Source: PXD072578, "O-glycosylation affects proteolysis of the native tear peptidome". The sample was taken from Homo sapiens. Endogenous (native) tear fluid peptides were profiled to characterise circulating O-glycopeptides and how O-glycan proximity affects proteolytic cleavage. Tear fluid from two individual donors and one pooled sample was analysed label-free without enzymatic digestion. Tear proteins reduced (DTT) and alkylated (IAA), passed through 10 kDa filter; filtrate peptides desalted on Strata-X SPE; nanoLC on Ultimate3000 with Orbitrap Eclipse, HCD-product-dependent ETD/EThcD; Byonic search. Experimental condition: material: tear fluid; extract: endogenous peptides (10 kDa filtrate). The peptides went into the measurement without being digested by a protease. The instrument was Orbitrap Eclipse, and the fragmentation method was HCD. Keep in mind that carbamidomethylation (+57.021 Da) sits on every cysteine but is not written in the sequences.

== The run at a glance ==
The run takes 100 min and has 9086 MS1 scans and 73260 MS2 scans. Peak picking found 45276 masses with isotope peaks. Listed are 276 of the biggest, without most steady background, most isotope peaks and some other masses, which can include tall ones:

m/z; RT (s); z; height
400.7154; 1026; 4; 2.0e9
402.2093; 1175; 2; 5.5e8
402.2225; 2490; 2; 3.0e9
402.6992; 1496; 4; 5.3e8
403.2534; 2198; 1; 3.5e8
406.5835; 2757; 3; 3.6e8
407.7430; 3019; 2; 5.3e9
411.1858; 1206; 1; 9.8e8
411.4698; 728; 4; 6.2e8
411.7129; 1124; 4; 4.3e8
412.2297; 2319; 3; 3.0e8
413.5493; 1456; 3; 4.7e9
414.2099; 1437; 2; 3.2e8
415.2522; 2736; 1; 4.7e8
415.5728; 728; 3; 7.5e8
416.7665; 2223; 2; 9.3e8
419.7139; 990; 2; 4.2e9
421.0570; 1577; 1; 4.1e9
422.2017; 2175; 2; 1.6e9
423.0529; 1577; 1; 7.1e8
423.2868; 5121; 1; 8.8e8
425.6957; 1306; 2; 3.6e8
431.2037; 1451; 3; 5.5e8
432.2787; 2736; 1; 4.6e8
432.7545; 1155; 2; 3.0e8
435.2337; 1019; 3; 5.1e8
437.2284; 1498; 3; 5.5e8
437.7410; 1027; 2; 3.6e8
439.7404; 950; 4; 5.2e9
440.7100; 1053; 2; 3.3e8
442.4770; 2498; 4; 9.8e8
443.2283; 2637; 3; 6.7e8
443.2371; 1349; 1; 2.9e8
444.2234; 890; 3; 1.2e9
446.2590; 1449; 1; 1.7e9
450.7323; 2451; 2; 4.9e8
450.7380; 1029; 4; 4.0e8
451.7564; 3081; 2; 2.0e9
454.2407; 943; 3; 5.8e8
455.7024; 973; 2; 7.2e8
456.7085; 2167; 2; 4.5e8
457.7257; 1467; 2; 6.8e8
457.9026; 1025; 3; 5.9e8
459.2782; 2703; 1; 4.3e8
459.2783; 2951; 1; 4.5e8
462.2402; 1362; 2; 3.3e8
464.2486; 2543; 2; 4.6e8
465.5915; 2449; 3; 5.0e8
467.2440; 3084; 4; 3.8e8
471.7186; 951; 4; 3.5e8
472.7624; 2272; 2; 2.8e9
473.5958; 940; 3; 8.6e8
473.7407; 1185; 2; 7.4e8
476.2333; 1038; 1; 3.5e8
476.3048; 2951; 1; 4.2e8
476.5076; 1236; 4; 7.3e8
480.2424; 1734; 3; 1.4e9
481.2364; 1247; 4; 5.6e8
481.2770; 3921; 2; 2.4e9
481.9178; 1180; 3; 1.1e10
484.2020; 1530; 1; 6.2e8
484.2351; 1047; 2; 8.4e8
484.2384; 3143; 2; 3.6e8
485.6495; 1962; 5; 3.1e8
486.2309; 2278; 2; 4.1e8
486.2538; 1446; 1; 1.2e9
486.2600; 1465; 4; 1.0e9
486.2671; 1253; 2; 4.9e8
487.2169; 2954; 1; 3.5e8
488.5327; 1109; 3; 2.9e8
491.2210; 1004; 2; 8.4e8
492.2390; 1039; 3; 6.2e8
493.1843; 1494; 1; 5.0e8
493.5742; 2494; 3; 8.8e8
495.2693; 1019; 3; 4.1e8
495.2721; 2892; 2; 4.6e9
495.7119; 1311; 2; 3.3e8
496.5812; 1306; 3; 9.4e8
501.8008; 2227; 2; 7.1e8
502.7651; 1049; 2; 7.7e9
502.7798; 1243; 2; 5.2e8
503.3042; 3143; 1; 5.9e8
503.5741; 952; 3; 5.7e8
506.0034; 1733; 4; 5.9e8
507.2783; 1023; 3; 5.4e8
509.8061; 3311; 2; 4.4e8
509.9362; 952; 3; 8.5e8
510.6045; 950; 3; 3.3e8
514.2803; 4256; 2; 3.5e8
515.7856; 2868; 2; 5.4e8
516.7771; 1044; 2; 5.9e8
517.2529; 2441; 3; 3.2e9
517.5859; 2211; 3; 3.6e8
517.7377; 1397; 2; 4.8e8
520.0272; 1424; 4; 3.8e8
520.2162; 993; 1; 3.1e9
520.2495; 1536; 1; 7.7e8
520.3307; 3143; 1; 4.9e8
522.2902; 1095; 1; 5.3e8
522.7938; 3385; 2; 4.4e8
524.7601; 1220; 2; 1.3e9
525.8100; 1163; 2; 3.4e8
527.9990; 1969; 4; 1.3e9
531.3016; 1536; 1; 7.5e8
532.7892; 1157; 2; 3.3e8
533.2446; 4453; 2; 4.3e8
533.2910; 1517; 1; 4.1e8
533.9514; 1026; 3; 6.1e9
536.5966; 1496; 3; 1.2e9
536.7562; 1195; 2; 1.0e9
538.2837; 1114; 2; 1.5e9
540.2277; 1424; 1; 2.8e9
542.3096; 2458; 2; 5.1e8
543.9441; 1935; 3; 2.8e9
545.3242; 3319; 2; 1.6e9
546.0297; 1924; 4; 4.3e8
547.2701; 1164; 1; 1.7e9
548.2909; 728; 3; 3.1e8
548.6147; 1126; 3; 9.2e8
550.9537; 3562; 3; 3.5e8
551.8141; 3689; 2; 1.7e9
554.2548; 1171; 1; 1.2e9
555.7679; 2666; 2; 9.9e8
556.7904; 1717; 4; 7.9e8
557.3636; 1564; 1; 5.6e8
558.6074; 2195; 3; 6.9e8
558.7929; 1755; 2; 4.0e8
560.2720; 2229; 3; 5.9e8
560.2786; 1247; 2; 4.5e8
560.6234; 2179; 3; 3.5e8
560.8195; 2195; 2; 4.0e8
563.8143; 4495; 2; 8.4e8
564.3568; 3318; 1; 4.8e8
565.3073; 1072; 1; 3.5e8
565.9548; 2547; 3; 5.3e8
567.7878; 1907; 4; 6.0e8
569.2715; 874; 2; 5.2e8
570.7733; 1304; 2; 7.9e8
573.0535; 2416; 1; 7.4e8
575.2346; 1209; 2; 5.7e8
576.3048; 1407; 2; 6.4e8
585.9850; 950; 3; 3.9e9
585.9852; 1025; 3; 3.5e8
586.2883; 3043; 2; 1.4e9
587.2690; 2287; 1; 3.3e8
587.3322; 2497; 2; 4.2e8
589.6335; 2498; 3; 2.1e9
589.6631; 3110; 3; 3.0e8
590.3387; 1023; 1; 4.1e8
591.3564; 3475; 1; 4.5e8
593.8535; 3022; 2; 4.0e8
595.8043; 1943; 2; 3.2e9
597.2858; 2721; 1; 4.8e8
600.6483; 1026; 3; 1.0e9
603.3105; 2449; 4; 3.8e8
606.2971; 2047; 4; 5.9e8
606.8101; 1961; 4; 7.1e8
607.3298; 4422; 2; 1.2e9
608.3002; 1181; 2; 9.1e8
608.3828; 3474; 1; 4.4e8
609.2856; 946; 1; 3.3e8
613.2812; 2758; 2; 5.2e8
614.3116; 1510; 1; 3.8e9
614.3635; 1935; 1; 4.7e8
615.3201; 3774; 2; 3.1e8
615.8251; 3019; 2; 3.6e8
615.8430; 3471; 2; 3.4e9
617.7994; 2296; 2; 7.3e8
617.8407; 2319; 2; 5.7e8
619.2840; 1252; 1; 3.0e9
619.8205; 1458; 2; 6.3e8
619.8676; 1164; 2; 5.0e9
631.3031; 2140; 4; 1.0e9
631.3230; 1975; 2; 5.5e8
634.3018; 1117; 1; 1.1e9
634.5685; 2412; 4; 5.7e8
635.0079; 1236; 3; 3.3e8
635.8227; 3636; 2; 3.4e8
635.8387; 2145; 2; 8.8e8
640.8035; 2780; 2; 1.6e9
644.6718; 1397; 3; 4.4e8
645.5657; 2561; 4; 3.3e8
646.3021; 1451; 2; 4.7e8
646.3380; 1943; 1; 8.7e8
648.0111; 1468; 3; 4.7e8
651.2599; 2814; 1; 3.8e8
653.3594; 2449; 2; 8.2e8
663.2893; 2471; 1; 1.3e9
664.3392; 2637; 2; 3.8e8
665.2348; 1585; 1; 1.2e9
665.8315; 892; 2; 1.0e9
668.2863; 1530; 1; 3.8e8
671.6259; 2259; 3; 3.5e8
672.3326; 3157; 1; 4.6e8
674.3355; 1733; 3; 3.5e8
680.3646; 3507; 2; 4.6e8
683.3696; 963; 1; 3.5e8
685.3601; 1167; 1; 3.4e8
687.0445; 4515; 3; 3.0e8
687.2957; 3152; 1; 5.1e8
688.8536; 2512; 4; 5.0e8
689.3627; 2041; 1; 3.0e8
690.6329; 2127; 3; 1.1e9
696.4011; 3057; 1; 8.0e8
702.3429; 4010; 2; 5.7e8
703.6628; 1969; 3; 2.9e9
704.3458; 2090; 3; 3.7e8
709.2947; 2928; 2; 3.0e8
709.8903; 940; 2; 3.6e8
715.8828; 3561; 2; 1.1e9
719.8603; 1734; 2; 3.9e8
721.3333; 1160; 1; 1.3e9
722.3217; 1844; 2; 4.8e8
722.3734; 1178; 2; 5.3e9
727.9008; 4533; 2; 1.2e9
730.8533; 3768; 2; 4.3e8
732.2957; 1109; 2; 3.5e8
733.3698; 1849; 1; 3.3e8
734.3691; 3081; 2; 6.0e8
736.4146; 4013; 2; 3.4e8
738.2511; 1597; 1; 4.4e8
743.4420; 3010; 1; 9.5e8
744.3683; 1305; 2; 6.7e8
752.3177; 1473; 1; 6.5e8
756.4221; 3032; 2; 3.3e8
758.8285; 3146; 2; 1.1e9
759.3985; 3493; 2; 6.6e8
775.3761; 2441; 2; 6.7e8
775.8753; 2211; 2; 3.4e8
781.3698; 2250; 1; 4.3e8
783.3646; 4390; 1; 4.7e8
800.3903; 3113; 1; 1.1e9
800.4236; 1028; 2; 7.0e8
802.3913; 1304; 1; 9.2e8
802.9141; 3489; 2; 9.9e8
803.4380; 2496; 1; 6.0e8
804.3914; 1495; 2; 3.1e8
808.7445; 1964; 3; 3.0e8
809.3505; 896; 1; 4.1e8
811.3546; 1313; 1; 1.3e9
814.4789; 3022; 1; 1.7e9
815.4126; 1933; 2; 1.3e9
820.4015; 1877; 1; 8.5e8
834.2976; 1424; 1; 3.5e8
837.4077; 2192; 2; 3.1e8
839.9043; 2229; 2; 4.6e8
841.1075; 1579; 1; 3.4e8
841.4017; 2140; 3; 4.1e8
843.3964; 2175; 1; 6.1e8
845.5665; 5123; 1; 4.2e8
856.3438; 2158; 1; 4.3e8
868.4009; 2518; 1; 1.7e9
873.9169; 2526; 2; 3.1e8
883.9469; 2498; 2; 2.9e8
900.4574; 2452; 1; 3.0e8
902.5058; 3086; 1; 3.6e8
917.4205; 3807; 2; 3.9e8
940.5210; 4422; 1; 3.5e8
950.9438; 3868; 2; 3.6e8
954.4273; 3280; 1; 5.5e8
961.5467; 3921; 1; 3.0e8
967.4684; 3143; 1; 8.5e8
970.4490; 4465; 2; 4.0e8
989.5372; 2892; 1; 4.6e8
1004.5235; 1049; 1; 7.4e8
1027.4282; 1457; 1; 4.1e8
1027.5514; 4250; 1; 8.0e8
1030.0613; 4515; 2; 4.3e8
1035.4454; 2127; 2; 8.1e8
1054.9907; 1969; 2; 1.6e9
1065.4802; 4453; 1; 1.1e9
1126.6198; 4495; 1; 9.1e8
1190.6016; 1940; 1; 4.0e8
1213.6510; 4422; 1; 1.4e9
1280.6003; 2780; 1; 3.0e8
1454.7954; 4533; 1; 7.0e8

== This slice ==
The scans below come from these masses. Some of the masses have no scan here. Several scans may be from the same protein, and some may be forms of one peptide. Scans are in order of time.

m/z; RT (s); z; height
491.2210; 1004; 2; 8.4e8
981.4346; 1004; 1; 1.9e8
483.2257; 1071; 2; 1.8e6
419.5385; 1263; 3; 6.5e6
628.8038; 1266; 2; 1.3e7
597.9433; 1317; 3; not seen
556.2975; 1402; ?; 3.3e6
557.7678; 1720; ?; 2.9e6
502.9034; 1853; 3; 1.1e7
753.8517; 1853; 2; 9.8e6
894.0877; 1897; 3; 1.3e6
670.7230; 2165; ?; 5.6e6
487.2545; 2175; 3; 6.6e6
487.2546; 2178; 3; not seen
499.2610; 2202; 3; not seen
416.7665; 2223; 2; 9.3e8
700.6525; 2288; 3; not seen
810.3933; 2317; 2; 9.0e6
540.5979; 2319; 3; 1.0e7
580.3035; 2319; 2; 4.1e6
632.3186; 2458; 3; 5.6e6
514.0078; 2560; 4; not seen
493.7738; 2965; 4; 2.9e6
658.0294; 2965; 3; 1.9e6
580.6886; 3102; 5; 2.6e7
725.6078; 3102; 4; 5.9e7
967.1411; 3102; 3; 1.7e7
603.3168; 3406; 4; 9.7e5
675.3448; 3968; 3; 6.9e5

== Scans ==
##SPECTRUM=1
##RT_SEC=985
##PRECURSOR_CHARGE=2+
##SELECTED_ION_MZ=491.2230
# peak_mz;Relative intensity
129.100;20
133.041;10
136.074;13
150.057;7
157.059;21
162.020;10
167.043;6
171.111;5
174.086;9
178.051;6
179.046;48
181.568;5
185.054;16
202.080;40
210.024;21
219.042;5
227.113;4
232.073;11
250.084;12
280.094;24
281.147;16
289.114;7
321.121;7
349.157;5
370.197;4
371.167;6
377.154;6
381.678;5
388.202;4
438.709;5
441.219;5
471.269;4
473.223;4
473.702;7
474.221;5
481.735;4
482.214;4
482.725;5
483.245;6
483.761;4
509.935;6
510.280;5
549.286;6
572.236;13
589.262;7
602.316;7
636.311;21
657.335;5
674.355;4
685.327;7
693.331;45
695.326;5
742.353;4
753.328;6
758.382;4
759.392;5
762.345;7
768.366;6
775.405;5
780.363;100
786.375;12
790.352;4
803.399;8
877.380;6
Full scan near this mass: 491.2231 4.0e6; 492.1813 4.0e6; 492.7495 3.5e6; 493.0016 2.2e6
What each peak is: y7 780.363, y1 179.046, y6 693.331, b2 202.080, y2 280.094, y5 636.311, b2-NH3 185.054, b6-NH3 572.236, b8-NH3 786.375, imm C(cam) 133.041, a2 174.086, b8 803.399, b6 589.262, b3 289.114, y7-H2O 762.345, b7-NH3 685.327, y4 549.286, y8-NH3 877.380, y8-H2O++ 438.709, y7-H2O++ 381.678, a8 775.405, parent-H2O++ 482.214
Ranking:
#1 SNSGSRITC, probability 99%

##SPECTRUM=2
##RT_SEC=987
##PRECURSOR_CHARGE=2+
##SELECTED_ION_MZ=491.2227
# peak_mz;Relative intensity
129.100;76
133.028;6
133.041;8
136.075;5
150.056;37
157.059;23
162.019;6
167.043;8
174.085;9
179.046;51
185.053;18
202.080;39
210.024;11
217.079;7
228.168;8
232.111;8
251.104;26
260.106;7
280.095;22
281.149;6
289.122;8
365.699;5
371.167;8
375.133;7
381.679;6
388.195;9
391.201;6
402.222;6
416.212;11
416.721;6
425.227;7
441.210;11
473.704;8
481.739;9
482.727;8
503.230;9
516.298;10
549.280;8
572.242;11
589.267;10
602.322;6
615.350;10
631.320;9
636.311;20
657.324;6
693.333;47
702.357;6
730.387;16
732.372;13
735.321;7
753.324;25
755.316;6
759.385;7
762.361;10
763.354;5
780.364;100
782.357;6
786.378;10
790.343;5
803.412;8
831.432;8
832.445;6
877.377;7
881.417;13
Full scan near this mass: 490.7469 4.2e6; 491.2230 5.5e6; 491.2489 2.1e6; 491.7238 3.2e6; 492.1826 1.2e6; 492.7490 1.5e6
The same precursor as scan 1 and at about the same time. Recurring here: scan 1's b2, b6, y1, y2, y4, y5, y6 and y7.
What each peak is: y7 780.364, y1 179.046, y6 693.333, b2 202.080, y2 280.095, y5 636.311, b2-NH3 185.053, b6-NH3 572.242, b8-NH3 786.378, b6 589.267, int SGSR 388.195, a2 174.085, imm C(cam) 133.041, y4 549.280, y8-NH3 877.377, y7-H2O++ 381.679, b7 702.357
Ranking:
#1 SNSGSRITC, probability 99%

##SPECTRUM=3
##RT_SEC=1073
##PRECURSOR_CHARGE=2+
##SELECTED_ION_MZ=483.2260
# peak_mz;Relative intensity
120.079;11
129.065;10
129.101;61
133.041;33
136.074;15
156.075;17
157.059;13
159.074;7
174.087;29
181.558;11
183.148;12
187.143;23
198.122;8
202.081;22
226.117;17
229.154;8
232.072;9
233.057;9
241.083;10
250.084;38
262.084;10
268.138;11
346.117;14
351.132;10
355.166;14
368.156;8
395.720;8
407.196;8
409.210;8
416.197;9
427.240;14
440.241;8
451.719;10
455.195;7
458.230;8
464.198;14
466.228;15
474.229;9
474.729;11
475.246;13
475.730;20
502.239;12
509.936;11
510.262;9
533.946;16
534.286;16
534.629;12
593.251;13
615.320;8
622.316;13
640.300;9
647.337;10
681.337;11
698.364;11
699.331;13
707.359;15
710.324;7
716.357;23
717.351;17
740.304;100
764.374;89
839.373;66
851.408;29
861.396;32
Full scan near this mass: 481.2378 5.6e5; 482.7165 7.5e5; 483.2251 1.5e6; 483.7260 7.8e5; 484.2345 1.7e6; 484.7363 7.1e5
What each peak is: y7 764.374, y2 250.084, imm C(cam) 133.041, y8 851.408, a2 174.087, b7 716.357, b2 202.081, y6 707.359, b7-NH3 699.331, b5 502.239, parent-H2O++ isotope 474.729, b7-H2O 698.364, y3 351.132, parent-H2O++ 474.229, y2-H2O 232.072, b6 615.320
Ranking:
#1 NSGSRITCA, probability 99%

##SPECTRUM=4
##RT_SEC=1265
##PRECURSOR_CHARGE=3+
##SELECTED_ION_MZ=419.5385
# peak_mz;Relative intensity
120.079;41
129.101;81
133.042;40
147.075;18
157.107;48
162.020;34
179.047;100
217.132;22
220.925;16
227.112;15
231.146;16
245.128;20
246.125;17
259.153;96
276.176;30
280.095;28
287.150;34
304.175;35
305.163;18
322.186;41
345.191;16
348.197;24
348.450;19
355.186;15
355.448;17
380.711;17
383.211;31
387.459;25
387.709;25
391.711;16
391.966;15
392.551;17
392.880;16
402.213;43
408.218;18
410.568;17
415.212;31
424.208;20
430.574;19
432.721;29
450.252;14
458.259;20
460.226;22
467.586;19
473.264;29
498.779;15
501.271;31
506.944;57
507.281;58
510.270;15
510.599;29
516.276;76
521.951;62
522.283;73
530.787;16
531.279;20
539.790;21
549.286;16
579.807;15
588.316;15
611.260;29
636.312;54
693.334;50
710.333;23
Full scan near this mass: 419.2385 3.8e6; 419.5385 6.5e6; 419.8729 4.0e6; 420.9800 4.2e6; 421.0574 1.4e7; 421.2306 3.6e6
Compared with scan 1, this peptide measures about 275.16 Da heavier. Shared peaks include that scan's y1, y2, y4, y5 and y6.
What each peak is: y1 179.047, y5 636.312, y6 693.334, imm F 120.079, imm C(cam) 133.042, b2 276.176, b8++ 432.721, y2 280.095, b4-NH3 460.226, b10++ 539.790, b8-NH3++ 424.208, y4-H2O 531.279, y4 549.286, b3-H2O 345.191, b10-H2O++ 530.787
Ranking:
#1 KFSNSGSRITC, probability 99%

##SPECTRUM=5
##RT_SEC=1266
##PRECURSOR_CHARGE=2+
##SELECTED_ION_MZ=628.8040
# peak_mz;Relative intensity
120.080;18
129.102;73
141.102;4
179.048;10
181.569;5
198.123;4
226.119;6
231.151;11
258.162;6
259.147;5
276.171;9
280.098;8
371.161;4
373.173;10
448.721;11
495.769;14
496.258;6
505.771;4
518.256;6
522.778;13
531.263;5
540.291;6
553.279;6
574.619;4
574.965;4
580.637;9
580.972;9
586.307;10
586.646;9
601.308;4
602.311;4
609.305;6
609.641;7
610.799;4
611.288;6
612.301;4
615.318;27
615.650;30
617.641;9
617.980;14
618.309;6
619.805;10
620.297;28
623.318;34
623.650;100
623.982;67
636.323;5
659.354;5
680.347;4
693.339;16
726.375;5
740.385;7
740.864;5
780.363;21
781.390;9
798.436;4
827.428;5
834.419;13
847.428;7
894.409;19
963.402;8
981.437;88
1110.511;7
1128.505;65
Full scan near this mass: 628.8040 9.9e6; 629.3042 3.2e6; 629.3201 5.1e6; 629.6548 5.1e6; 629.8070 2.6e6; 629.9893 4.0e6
The same neutral mass as scan 4, in a different charge state and at about the same time. Shared peaks include that scan's b2, y1, y2, y5 and y6.
What each peak is: y9 981.437, y10 1128.505, parent-NH3++ 620.297, y7 780.363, y8 894.409, imm F 120.080, y6 693.339, y1 179.048, parent-H2O++ 619.805, b2 276.171, y2 280.098, y10-H2O 1110.511, y5-H2O 618.309, b2-H2O 258.162, y5 636.323, b2-NH3 259.147, y4-H2O 531.263
Ranking:
#1 KFSNSGSRITC, probability 99%

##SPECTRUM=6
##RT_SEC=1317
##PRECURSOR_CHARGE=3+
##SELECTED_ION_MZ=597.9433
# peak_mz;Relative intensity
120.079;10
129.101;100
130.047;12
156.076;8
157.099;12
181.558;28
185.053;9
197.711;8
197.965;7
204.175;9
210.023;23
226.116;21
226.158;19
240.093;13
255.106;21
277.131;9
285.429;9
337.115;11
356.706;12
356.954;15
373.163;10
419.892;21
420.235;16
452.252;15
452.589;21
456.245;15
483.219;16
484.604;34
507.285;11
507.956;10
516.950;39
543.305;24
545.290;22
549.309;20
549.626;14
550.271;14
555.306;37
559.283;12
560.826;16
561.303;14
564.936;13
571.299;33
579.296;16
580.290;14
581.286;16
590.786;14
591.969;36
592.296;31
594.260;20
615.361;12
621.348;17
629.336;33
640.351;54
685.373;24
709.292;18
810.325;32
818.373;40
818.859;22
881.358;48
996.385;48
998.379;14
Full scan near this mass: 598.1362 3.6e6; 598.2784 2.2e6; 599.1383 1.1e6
What each peak is: a2 129.101, y7 881.358, y8 996.385, y15++ 818.373, b7 571.299, y6 810.325, a7 543.305, y4 594.260, y5 709.292, b10++ 456.245, b13-H2O++ 590.786, b2 157.099
Ranking:
#1 GVGGRGSPKDATDRCCV, probability 90%

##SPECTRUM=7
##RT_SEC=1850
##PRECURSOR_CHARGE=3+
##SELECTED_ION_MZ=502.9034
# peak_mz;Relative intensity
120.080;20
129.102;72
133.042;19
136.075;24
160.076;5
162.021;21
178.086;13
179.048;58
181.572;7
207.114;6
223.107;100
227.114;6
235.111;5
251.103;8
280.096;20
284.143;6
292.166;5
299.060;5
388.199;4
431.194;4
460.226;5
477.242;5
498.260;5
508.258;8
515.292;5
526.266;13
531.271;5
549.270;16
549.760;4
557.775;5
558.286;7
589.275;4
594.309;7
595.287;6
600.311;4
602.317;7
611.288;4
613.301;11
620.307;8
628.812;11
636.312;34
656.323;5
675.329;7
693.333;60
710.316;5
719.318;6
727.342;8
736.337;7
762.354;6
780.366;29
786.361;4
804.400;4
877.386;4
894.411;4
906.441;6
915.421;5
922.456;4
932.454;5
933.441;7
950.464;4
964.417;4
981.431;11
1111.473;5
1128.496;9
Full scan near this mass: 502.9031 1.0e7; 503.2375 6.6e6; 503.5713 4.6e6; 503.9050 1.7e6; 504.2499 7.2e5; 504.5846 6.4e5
Relative to scan 4, the neutral mass is about 250.09 Da heavier. The peaks in common include that scan's y1, y2, y5 and y6. Moved by the same mass, divided by the ion's charge: scan 4's b2 to 526.266 (b4 here), b8++ to 557.775 (b10++ here).
What each peak is: a2 223.107, y6 693.333, y1 179.048, y5 636.312, y7 780.366, imm Y 136.075, imm F 120.080, y2 280.096, imm C(cam) 133.042, b4 526.266, b5 613.301, y9 981.431, y11++ 628.812, y10 1128.496, b2 251.103, b6 727.342, b4-H2O 508.258, y6-H2O 675.329, b5-H2O 595.287, y7-H2O 762.354, int YK 292.166, b6-NH3 710.316, y10-NH3 1111.473, int KFSN 477.242, b10++ 557.775, b12-NH3++ 656.323, y4-H2O 531.271, y9-NH3 964.417, y8 894.411, y8-NH3 877.386
Ranking:
#1 SYKFSNSGSRITC, probability 99%

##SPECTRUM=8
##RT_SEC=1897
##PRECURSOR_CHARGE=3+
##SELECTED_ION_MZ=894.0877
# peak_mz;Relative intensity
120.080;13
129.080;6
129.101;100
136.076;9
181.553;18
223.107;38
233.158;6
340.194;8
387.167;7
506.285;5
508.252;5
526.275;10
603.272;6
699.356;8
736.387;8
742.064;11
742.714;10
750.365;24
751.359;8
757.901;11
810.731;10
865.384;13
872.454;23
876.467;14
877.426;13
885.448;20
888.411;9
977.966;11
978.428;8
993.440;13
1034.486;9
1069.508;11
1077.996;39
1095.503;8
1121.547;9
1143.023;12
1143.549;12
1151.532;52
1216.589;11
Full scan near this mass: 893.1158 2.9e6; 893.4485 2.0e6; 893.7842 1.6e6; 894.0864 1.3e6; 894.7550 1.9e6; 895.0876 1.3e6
What each peak is: y20++ 1151.532, y19++ 1077.996, a2 223.107, y6 750.365, imm F 120.080, y7 865.384, y8 993.440, y20-NH3++ 1143.023, y19-NH3++ 1069.508, y21+++ 810.731, b4 526.275, y9 1121.547, y18++ 1034.486, imm Y 136.076, parent-NH3+++ 888.411, b4-H2O 508.252
Ranking:
#1 SYKFSNSGSRITCAKQDSCRSQL, probability 90%

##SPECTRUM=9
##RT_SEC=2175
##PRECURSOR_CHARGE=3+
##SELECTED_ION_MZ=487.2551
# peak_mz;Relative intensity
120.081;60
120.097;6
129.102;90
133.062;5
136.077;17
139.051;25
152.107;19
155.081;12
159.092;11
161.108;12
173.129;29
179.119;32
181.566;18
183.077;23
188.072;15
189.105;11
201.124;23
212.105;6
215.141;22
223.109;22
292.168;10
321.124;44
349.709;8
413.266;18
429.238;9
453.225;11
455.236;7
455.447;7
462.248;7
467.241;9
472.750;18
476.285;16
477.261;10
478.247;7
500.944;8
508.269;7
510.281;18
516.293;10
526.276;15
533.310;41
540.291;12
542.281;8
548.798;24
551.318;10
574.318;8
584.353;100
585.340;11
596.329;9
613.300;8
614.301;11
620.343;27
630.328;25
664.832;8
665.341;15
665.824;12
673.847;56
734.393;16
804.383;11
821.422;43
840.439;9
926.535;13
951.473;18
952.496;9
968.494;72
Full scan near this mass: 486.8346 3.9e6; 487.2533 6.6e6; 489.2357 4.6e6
What each peak is: y9 968.494, imm F 120.081, y12++ 673.847, y8 821.422, y5 533.310, a2 173.129, y6 620.343, y11++ 630.328, y10++ 548.798, b2 201.124, y2-H2O 215.141, y9-NH3 951.473, imm Y 136.077, y4 476.285, y7 734.393, y12-NH3++ 665.341, int SYKF 526.276, y10-NH3++ 540.291, y8-NH3 804.383, y5-NH3 516.293, int YK 292.168, b7 840.439, y12-H2O++ 664.832, b8-H2O++ 455.236
Ranking:
#1 LSYKFSNSGSRIT, probability 99%

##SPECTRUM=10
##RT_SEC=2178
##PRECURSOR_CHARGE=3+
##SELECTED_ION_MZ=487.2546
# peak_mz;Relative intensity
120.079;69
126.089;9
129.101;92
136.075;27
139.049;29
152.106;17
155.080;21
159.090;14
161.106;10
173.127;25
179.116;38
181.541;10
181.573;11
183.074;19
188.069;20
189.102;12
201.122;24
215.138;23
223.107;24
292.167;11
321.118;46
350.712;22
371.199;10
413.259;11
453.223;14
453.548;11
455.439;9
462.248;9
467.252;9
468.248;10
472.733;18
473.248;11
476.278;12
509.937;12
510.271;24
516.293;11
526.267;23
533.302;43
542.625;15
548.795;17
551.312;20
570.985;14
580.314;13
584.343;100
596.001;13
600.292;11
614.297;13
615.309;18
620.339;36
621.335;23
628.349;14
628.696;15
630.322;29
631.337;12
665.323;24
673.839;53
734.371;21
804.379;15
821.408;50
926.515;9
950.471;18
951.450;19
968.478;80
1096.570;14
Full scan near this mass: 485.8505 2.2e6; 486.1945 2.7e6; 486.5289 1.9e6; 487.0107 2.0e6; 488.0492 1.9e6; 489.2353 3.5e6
The same precursor as scan 9 and at about the same time. Shared peaks include scan 9's y4, y5, y6, y8, y9, y10++, y11++ and y12++.
What each peak is: y9 968.478, imm F 120.079, y12++ 673.839, y8 821.408, y5 533.302, y6 620.339, y11++ 630.322, imm Y 136.075, a2 173.127, y12-NH3++ 665.323, b2 201.122, b5-H2O 621.335, y2-H2O 215.138, int SYKF 526.267, y7 734.371, y9-NH3 951.450, y9-H2O 950.471, y10++ 548.795, y8-NH3 804.379, y10 1096.570, y4 476.278, int YK 292.167
Ranking:
#1 LSYKFSNSGSRIT, probability 99%

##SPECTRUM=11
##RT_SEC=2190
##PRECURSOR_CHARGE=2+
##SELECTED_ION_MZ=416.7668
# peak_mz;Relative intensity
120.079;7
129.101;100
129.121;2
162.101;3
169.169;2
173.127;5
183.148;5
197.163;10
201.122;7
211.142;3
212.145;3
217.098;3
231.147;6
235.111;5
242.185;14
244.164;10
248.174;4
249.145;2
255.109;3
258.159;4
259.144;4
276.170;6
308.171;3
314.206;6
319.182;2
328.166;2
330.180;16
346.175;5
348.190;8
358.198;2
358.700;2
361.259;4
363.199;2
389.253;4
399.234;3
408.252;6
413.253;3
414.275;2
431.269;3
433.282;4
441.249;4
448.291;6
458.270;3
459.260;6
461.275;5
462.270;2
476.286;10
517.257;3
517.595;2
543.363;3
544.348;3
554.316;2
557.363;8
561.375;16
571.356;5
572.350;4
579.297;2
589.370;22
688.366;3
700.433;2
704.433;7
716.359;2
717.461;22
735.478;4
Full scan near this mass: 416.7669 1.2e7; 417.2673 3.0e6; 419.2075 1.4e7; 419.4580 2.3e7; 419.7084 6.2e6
What each peak is: -
Ranking: no peptide assigned

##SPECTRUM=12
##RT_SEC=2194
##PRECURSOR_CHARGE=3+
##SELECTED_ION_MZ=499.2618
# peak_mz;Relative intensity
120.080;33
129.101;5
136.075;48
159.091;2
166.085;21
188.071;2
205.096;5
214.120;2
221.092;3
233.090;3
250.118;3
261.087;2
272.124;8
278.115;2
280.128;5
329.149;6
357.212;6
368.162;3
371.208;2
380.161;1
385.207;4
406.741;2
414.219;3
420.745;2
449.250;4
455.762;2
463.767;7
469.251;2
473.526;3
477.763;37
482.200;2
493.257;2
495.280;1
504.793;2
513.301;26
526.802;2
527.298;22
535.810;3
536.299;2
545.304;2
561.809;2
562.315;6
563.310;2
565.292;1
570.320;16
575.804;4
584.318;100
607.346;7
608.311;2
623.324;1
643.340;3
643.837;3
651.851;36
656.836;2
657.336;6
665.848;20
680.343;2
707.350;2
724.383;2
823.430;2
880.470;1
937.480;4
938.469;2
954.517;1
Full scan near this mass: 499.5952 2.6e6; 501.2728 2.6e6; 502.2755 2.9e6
What each peak is: b11++ 584.318, imm Y 136.075, b9++ 477.763, imm F 120.080, b10++ 527.298, y1 166.085, b12++ 665.848, b12-NH3++ 657.336, y2 329.149, b8++ 449.250, b11-NH3++ 575.804, int NY-CO 250.118, b6-NH3 724.383, parent-H2O+++ 493.257, int VN 214.120, b7++ 420.745, b9-NH3++ 469.251, b6++ 371.208, b12-H2O++ 656.836, int NY 278.115, b9 954.517, b8-NH3 880.470, b4-NH3 495.280
Ranking:
#1 RARQQTVGGVNYF, probability 99%

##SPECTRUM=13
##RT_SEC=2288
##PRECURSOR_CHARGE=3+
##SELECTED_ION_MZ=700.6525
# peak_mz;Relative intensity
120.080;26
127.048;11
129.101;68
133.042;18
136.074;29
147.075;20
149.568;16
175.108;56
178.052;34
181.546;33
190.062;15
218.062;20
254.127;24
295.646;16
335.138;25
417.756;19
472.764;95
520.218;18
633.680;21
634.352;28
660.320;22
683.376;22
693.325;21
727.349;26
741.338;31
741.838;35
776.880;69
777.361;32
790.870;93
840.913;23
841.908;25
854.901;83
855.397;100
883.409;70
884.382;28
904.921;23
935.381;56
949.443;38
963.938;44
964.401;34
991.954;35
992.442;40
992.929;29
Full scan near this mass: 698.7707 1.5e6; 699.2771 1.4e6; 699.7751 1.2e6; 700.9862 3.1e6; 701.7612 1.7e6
What each peak is: -
Ranking: not identified

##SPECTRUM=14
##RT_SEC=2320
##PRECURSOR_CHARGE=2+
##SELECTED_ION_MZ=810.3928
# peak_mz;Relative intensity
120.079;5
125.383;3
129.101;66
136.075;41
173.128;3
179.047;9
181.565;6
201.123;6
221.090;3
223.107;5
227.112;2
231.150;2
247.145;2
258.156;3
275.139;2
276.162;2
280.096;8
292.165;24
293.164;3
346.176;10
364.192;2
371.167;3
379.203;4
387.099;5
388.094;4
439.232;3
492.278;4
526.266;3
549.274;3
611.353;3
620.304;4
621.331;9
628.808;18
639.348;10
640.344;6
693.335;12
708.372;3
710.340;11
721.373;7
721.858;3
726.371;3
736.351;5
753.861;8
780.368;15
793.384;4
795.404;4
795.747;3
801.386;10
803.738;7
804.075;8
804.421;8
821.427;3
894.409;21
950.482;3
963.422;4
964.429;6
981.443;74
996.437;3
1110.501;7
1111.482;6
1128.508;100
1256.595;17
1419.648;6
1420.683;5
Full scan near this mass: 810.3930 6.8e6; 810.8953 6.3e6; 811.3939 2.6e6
Against scan 7, the neutral mass is about 113.08 Da heavier. Shared peaks include that scan's y1, y2, y6, y7, y8, y9, y10 and y11++. Moved by the same mass: scan 7's b2 to 364.192 (b3 here), b4 to 639.348 (b5 here), b5 to 726.371 (b6 here).
What each peak is: y10 1128.508, y9 981.443, imm Y 136.075, int YK 292.165, y8 894.409, y11++ 628.808, y11 1256.595, y7 780.368, y6 693.335, y12++ 710.340, parent-H2O++ 801.386, b5 639.348, b3-H2O 346.176, b5-H2O 621.331, y1 179.047, y13++ 753.861, y2 280.096, b13++ 721.373, y10-H2O 1110.501, y10-NH3 1111.482, y9-NH3 964.429, y12 1419.648, b2 201.123, imm F 120.079, y11-NH3++ 620.304, b4 492.278, y9-H2O 963.422, a2 173.128, a5 611.353, b6-H2O 708.372, int SYKF 526.266, y4 549.274, int YKF 439.232, b6 726.371, b3 364.192
Ranking:
#1 LSYKFSNSGSRITC, probability 99%

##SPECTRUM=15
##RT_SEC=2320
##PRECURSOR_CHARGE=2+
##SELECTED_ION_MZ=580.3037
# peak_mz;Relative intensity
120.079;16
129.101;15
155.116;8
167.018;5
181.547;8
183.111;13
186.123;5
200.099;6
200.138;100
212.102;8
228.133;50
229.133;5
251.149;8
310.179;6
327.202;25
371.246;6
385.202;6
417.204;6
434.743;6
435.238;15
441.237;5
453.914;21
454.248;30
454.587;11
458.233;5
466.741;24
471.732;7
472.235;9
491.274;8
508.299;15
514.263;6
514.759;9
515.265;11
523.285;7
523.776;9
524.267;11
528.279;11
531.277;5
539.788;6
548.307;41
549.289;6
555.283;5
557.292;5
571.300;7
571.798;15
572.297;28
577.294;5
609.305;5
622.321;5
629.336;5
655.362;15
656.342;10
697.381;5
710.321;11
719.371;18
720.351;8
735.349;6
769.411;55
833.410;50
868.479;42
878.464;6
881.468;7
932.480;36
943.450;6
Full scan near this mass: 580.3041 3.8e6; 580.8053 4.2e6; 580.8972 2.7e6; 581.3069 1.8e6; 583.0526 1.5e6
What each peak is: a2 200.138, y6-CH4SO 769.411, b2 228.133, y6 833.410, y7-CH4SO 868.479, parent-CH4SO++ 548.307, y7 932.480, y4 572.297, b3 327.202, y7++ 466.741, y5 719.371, imm F 120.079, parent-NH3++ 571.798, y3 435.238, y4-CH4SO 508.299, b8++ isotope 515.265, b8++ 514.759, b7 881.468, y8++ 523.285, parent-H2O++ 571.300, b3-NH3 310.179, y6++ 417.204, y7-CH4SO++ 434.743, int FHR 441.237, y7-NH3++ 458.233
Ranking:
#1 NLVNFHRM(ox)I, probability 99%

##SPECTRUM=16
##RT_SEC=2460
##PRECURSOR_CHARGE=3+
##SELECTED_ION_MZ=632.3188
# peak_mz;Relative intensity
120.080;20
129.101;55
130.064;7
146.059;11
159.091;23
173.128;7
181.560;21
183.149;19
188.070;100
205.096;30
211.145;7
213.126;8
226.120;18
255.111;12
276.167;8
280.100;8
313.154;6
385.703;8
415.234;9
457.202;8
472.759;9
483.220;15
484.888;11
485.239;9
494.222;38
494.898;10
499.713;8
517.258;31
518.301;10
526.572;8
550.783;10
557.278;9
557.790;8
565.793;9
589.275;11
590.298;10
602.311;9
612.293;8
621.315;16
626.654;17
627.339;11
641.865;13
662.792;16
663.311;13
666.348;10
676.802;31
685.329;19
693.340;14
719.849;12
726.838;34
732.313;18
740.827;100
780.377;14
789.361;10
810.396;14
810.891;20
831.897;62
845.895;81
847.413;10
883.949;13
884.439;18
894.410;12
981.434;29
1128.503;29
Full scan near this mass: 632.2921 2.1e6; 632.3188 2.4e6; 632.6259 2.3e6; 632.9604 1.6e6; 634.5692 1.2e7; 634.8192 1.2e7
Relative to scan 14, this peptide measures about 275.16 Da heavier. Shared peaks include scan 14's y2, y6, y7, y8, y9 and y10.
What each peak is: y10 1128.503, y9 981.434, imm F 120.080, y14++ isotope 810.891, parent-NH3+++ 626.654, b11-H2O++ 621.315, y7 780.377, y14++ 810.396, y6 693.340, y8 894.410, b2 276.167, y2 280.100
Ranking:
#1 KFLSYKFSNSGSRITC, probability 90%

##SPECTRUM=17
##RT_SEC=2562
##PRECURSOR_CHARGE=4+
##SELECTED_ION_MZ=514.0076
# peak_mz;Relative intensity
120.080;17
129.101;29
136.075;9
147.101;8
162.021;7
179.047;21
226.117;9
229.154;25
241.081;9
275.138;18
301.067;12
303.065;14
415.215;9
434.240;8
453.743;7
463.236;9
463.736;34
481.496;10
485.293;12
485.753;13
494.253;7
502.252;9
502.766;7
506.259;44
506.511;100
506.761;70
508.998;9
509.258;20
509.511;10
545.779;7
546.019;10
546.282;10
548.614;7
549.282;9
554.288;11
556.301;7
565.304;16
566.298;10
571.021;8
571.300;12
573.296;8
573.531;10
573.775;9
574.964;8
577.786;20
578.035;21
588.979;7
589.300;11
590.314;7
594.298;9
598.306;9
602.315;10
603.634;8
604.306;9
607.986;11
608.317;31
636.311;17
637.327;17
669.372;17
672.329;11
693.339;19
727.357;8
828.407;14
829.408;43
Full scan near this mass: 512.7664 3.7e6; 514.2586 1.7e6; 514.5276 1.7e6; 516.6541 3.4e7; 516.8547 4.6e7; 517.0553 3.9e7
Relative to scan 14, this peptide measures about 433.23 Da heavier. Shared peaks include that scan's y1, y4 and y6.
What each peak is: y1 179.047, y6 693.339, b11++ 637.327, y5 636.311, imm F 120.080, b10-H2O++ 571.300, b15+++ 554.288, b12-NH3++ 672.329, parent-H2O++++ 509.511, b14+++ 502.252, imm Y 136.075, y4 549.282, b4 434.240
Ranking:
#1 GTKFLSYKFSNSGSRITC, probability 90%

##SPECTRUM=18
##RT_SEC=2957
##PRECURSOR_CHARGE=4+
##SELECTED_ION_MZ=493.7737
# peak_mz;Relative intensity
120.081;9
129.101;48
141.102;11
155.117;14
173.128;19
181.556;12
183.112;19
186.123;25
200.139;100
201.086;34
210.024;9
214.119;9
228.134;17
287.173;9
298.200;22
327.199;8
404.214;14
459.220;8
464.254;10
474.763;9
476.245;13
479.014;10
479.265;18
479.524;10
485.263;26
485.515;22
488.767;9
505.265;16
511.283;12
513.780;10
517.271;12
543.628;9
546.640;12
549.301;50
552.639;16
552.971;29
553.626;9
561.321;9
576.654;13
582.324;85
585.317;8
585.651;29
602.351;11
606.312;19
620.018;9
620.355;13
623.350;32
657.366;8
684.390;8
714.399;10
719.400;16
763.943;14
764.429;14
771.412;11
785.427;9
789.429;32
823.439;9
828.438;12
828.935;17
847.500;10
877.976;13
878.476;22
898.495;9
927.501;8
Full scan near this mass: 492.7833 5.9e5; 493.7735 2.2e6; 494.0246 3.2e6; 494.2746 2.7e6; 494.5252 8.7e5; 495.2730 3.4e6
Relative to scan 15, this peptide measures about 812.47 Da heavier. Recurring here: scan 15's b2 and b3. Moved by the same mass, divided by the ion's charge: scan 15's y6++ to 823.439 (y14++ here).
What each peak is: a2 200.139, y15+++ 582.324, y14+++ 549.301, y2-H2O 201.086, y6 606.312, b2 228.134, y5 505.265, y7 719.400, y4 404.214, y16+++ isotope 620.355, y13+++ 511.283, y8 847.500, y16+++ 620.018, imm F 120.081, int TGK 287.173, y14++ 823.439, y12-NH3++ 684.390, b3 327.199
Ranking:
#1 NLVNFHRMIKLTTGKEA, probability 99%

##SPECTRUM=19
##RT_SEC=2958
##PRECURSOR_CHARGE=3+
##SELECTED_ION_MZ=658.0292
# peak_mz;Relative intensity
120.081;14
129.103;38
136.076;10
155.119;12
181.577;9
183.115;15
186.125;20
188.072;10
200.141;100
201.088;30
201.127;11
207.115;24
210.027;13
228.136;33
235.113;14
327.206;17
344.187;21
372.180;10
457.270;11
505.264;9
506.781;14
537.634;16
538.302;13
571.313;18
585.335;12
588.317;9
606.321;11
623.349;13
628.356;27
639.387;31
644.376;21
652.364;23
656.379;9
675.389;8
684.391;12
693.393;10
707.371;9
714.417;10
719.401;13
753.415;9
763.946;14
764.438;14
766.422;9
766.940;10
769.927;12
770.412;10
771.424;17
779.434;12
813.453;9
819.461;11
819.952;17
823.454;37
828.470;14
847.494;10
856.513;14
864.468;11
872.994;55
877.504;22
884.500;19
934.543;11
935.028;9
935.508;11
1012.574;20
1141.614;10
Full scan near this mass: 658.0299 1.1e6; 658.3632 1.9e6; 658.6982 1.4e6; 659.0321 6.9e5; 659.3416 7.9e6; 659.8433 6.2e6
Same neutral mass as scan 18, at another charge and at about the same time. Recurring here: scan 18's b2, b3, y5, y6, y7, y8 and y14++.
What each peak is: a2 200.141, y15++ 872.994, y14++ 823.454, b2 228.136, y2-H2O 201.088, parent-NH3+++ 652.364, b15++ 877.504, b3 327.206, imm F 120.081, y7 719.401, y12-NH3++ 684.391, y6 606.321, y15-NH3++ 864.468, y8 847.494, y13++ 766.422, b14++ 813.453, b6-H2O 707.371, y5 505.264, b5 588.317, b11-NH3++ 675.389
Ranking:
#1 NLVNFHRMIKLTTGKEA, probability 99%

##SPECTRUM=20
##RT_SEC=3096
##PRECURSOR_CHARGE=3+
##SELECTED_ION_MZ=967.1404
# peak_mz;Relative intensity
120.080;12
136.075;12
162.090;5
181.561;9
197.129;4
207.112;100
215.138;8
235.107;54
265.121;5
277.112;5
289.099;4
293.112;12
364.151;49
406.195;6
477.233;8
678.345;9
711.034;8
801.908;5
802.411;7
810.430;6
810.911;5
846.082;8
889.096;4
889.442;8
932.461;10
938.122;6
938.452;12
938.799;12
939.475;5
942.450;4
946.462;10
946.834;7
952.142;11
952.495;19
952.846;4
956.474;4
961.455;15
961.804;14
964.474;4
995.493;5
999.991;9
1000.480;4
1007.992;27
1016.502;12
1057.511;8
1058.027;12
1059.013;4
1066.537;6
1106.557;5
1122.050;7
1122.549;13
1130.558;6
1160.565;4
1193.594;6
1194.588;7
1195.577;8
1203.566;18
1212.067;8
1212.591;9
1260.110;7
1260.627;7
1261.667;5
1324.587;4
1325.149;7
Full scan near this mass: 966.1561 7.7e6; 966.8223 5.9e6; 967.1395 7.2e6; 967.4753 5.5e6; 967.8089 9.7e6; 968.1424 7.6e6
What each peak is: a2 207.112, b2 235.107, b3 364.151, y16-NH3++ 1007.992, y19-NH3++ 1203.566, parent-NH3+++ 961.455, y18-NH3++ isotope 1122.549, y16++ 1016.502, imm F 120.080, int YE 293.112, imm Y 136.075, y17-NH3++ 1057.511, b4 477.233, b20-H2O++ 1260.110, y10 isotope 1194.588, y18-NH3++ 1122.050, y13-NH3++ isotope 802.411, b20-NH3++ 1260.627, y13++ 810.430, int EIY 406.195, y10 1193.594, y18++ 1130.558, y13-NH3++ 801.908, y9 1106.557, int VP 197.129
Ranking:
#1 SFEIYEVPWENRRSLVKSRCQES, probability 90%

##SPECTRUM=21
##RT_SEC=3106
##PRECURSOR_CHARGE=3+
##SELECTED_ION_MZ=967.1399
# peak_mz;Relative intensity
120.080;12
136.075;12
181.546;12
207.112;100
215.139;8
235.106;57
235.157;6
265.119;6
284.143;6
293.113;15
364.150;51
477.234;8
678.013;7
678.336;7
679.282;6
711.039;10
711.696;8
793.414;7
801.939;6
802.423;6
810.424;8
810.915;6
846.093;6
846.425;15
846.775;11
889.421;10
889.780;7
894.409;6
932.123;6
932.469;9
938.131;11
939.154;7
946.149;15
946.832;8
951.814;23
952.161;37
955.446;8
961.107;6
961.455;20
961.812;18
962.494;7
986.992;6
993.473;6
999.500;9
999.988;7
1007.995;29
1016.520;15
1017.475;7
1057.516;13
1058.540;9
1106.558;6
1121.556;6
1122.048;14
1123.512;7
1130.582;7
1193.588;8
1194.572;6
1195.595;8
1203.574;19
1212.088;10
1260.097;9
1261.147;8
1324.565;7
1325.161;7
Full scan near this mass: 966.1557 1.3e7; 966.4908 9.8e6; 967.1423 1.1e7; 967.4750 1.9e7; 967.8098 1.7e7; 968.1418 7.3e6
The same precursor as scan 20 and at about the same time. Recurring here: that scan's b2, b3, b4, y9, y10, y13++, y16++ and y18++.
What each peak is: a2 207.112, b2 235.106, b3 364.150, y16-NH3++ 1007.995, parent-NH3+++ 961.455, y19-NH3++ 1203.574, y16++ 1016.520, y20+++ isotope 846.425, int YE 293.113, y18-NH3++ 1122.048, y17-NH3++ 1057.516, imm F 120.080, imm Y 136.075, y22+++ 938.131, y19++ 1212.088, b17-H2O++ 1058.540, y13++ 810.424, y10 1193.588, b4 477.234, y18++ 1130.582, y20+++ 846.093, y18-H2O++ 1121.556, y7 894.409, int YE-CO 265.119, y9 1106.558, y8 993.473, y5 679.282
Ranking:
#1 SFEIYEVPWENRRSLVKSRCQES, probability 99%

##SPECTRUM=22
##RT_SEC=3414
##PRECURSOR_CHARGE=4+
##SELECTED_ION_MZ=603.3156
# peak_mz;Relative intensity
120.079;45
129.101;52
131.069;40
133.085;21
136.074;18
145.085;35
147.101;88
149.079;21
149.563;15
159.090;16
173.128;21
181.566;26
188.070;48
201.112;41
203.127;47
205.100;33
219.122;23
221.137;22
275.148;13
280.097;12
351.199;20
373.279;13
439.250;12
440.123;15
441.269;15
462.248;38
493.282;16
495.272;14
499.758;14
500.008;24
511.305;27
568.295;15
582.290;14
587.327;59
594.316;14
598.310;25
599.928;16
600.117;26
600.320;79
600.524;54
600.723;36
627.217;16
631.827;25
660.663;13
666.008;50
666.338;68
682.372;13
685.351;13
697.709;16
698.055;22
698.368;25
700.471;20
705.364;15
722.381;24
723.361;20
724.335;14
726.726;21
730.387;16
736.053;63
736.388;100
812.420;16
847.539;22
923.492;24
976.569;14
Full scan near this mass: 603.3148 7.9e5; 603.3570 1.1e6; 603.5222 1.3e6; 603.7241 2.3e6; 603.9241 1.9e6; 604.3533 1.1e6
What each peak is: -
Ranking: no peptide assigned

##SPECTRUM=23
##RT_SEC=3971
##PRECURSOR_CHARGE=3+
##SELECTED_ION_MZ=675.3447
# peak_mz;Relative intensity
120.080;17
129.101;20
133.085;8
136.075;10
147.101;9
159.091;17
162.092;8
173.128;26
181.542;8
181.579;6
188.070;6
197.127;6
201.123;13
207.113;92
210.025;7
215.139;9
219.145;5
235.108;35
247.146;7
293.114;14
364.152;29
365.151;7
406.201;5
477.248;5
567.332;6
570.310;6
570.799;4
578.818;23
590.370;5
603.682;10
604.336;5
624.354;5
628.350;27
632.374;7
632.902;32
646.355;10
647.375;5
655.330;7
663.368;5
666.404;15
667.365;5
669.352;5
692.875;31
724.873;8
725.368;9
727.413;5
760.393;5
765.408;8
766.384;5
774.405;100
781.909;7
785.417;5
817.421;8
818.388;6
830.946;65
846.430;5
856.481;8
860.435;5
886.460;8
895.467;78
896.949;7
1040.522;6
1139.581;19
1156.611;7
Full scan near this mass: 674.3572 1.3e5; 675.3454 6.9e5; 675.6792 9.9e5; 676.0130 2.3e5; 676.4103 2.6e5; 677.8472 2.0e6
Against scan 21, the neutral mass is about 875.39 Da lighter. The peaks in common include scan 21's b2 and b3. Shifted by that mass, divided by the ion's charge: scan 21's y16++ to 578.818 (y9++ here), y18++ to 692.875 (y11++ here), y19++ to 774.405 (y12++ here).
What each peak is: y12++ 774.405, a2 207.113, y14++ 895.467, y13++ 830.946, b2 235.108, y11++ 692.875, b3 364.152, y10++ 628.350, int SL-CO 173.128, y9++ 578.818, imm F 120.080, imm W 159.091, int YE 293.114, int SL 201.123, imm Y 136.075, y14-H2O++ 886.460, int VP 197.127, int EIY 406.201, parent-H2O+++ 669.352
Ranking:
#1 SFEIYEVPWENRRSLV, probability 90%

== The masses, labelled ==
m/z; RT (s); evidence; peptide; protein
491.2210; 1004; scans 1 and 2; SNSGSRITC; PLA2G2A
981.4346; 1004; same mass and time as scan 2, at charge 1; SNSGSRITC; PLA2G2A
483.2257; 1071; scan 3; NSGSRITCA; PLA2G2A
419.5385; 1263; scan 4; KFSNSGSRITC; PLA2G2A
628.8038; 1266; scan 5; KFSNSGSRITC; PLA2G2A
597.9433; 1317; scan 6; GVGGRGSPKDATDRCCV; PLA2G2A
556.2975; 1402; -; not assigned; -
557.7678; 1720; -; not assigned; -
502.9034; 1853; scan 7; SYKFSNSGSRITC; PLA2G2A
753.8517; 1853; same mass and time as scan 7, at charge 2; SYKFSNSGSRITC; PLA2G2A
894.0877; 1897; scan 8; SYKFSNSGSRITCAKQDSCRSQL; PLA2G2A
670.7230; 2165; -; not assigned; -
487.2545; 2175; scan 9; LSYKFSNSGSRIT; PLA2G2A
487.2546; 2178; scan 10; LSYKFSNSGSRIT; PLA2G2A
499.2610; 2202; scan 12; RARQQTVGGVNYF; CST1
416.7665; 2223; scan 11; not assigned; -
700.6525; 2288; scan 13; not assigned; -
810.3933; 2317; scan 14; LSYKFSNSGSRITC; PLA2G2A
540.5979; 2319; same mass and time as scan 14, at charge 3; LSYKFSNSGSRITC; PLA2G2A
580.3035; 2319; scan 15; NLVNFHRM(ox)I; PLA2G2A
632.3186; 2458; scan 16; KFLSYKFSNSGSRITC; PLA2G2A
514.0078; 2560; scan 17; GTKFLSYKFSNSGSRITC; PLA2G2A
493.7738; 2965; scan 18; NLVNFHRMIKLTTGKEA; PLA2G2A
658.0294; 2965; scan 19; NLVNFHRMIKLTTGKEA; PLA2G2A
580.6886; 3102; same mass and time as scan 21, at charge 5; SFEIYEVPWENRRSLVKSRCQES; CST1
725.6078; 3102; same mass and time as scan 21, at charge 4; SFEIYEVPWENRRSLVKSRCQES; CST1
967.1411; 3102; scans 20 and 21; SFEIYEVPWENRRSLVKSRCQES; CST1
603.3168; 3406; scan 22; not assigned; -
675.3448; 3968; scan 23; SFEIYEVPWENRRSLV; CST1

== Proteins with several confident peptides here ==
- Scans 1, 2, 3, 4, 5, 6, 7, 8, 9, 10, 14, 15, 16, 17, 18 and 19: 12 peptides of Phospholipase A2, membrane associated (PLA2G2A, P14555). These scans cover residues 21-37, 49-65 and 80-107 of its 144 residues.
- Scans 12, 20, 21 and 23: 3 peptides of Cystatin-SN (CST1, P01037). These scans cover residues 72-84 and 119-141 of its 141 residues.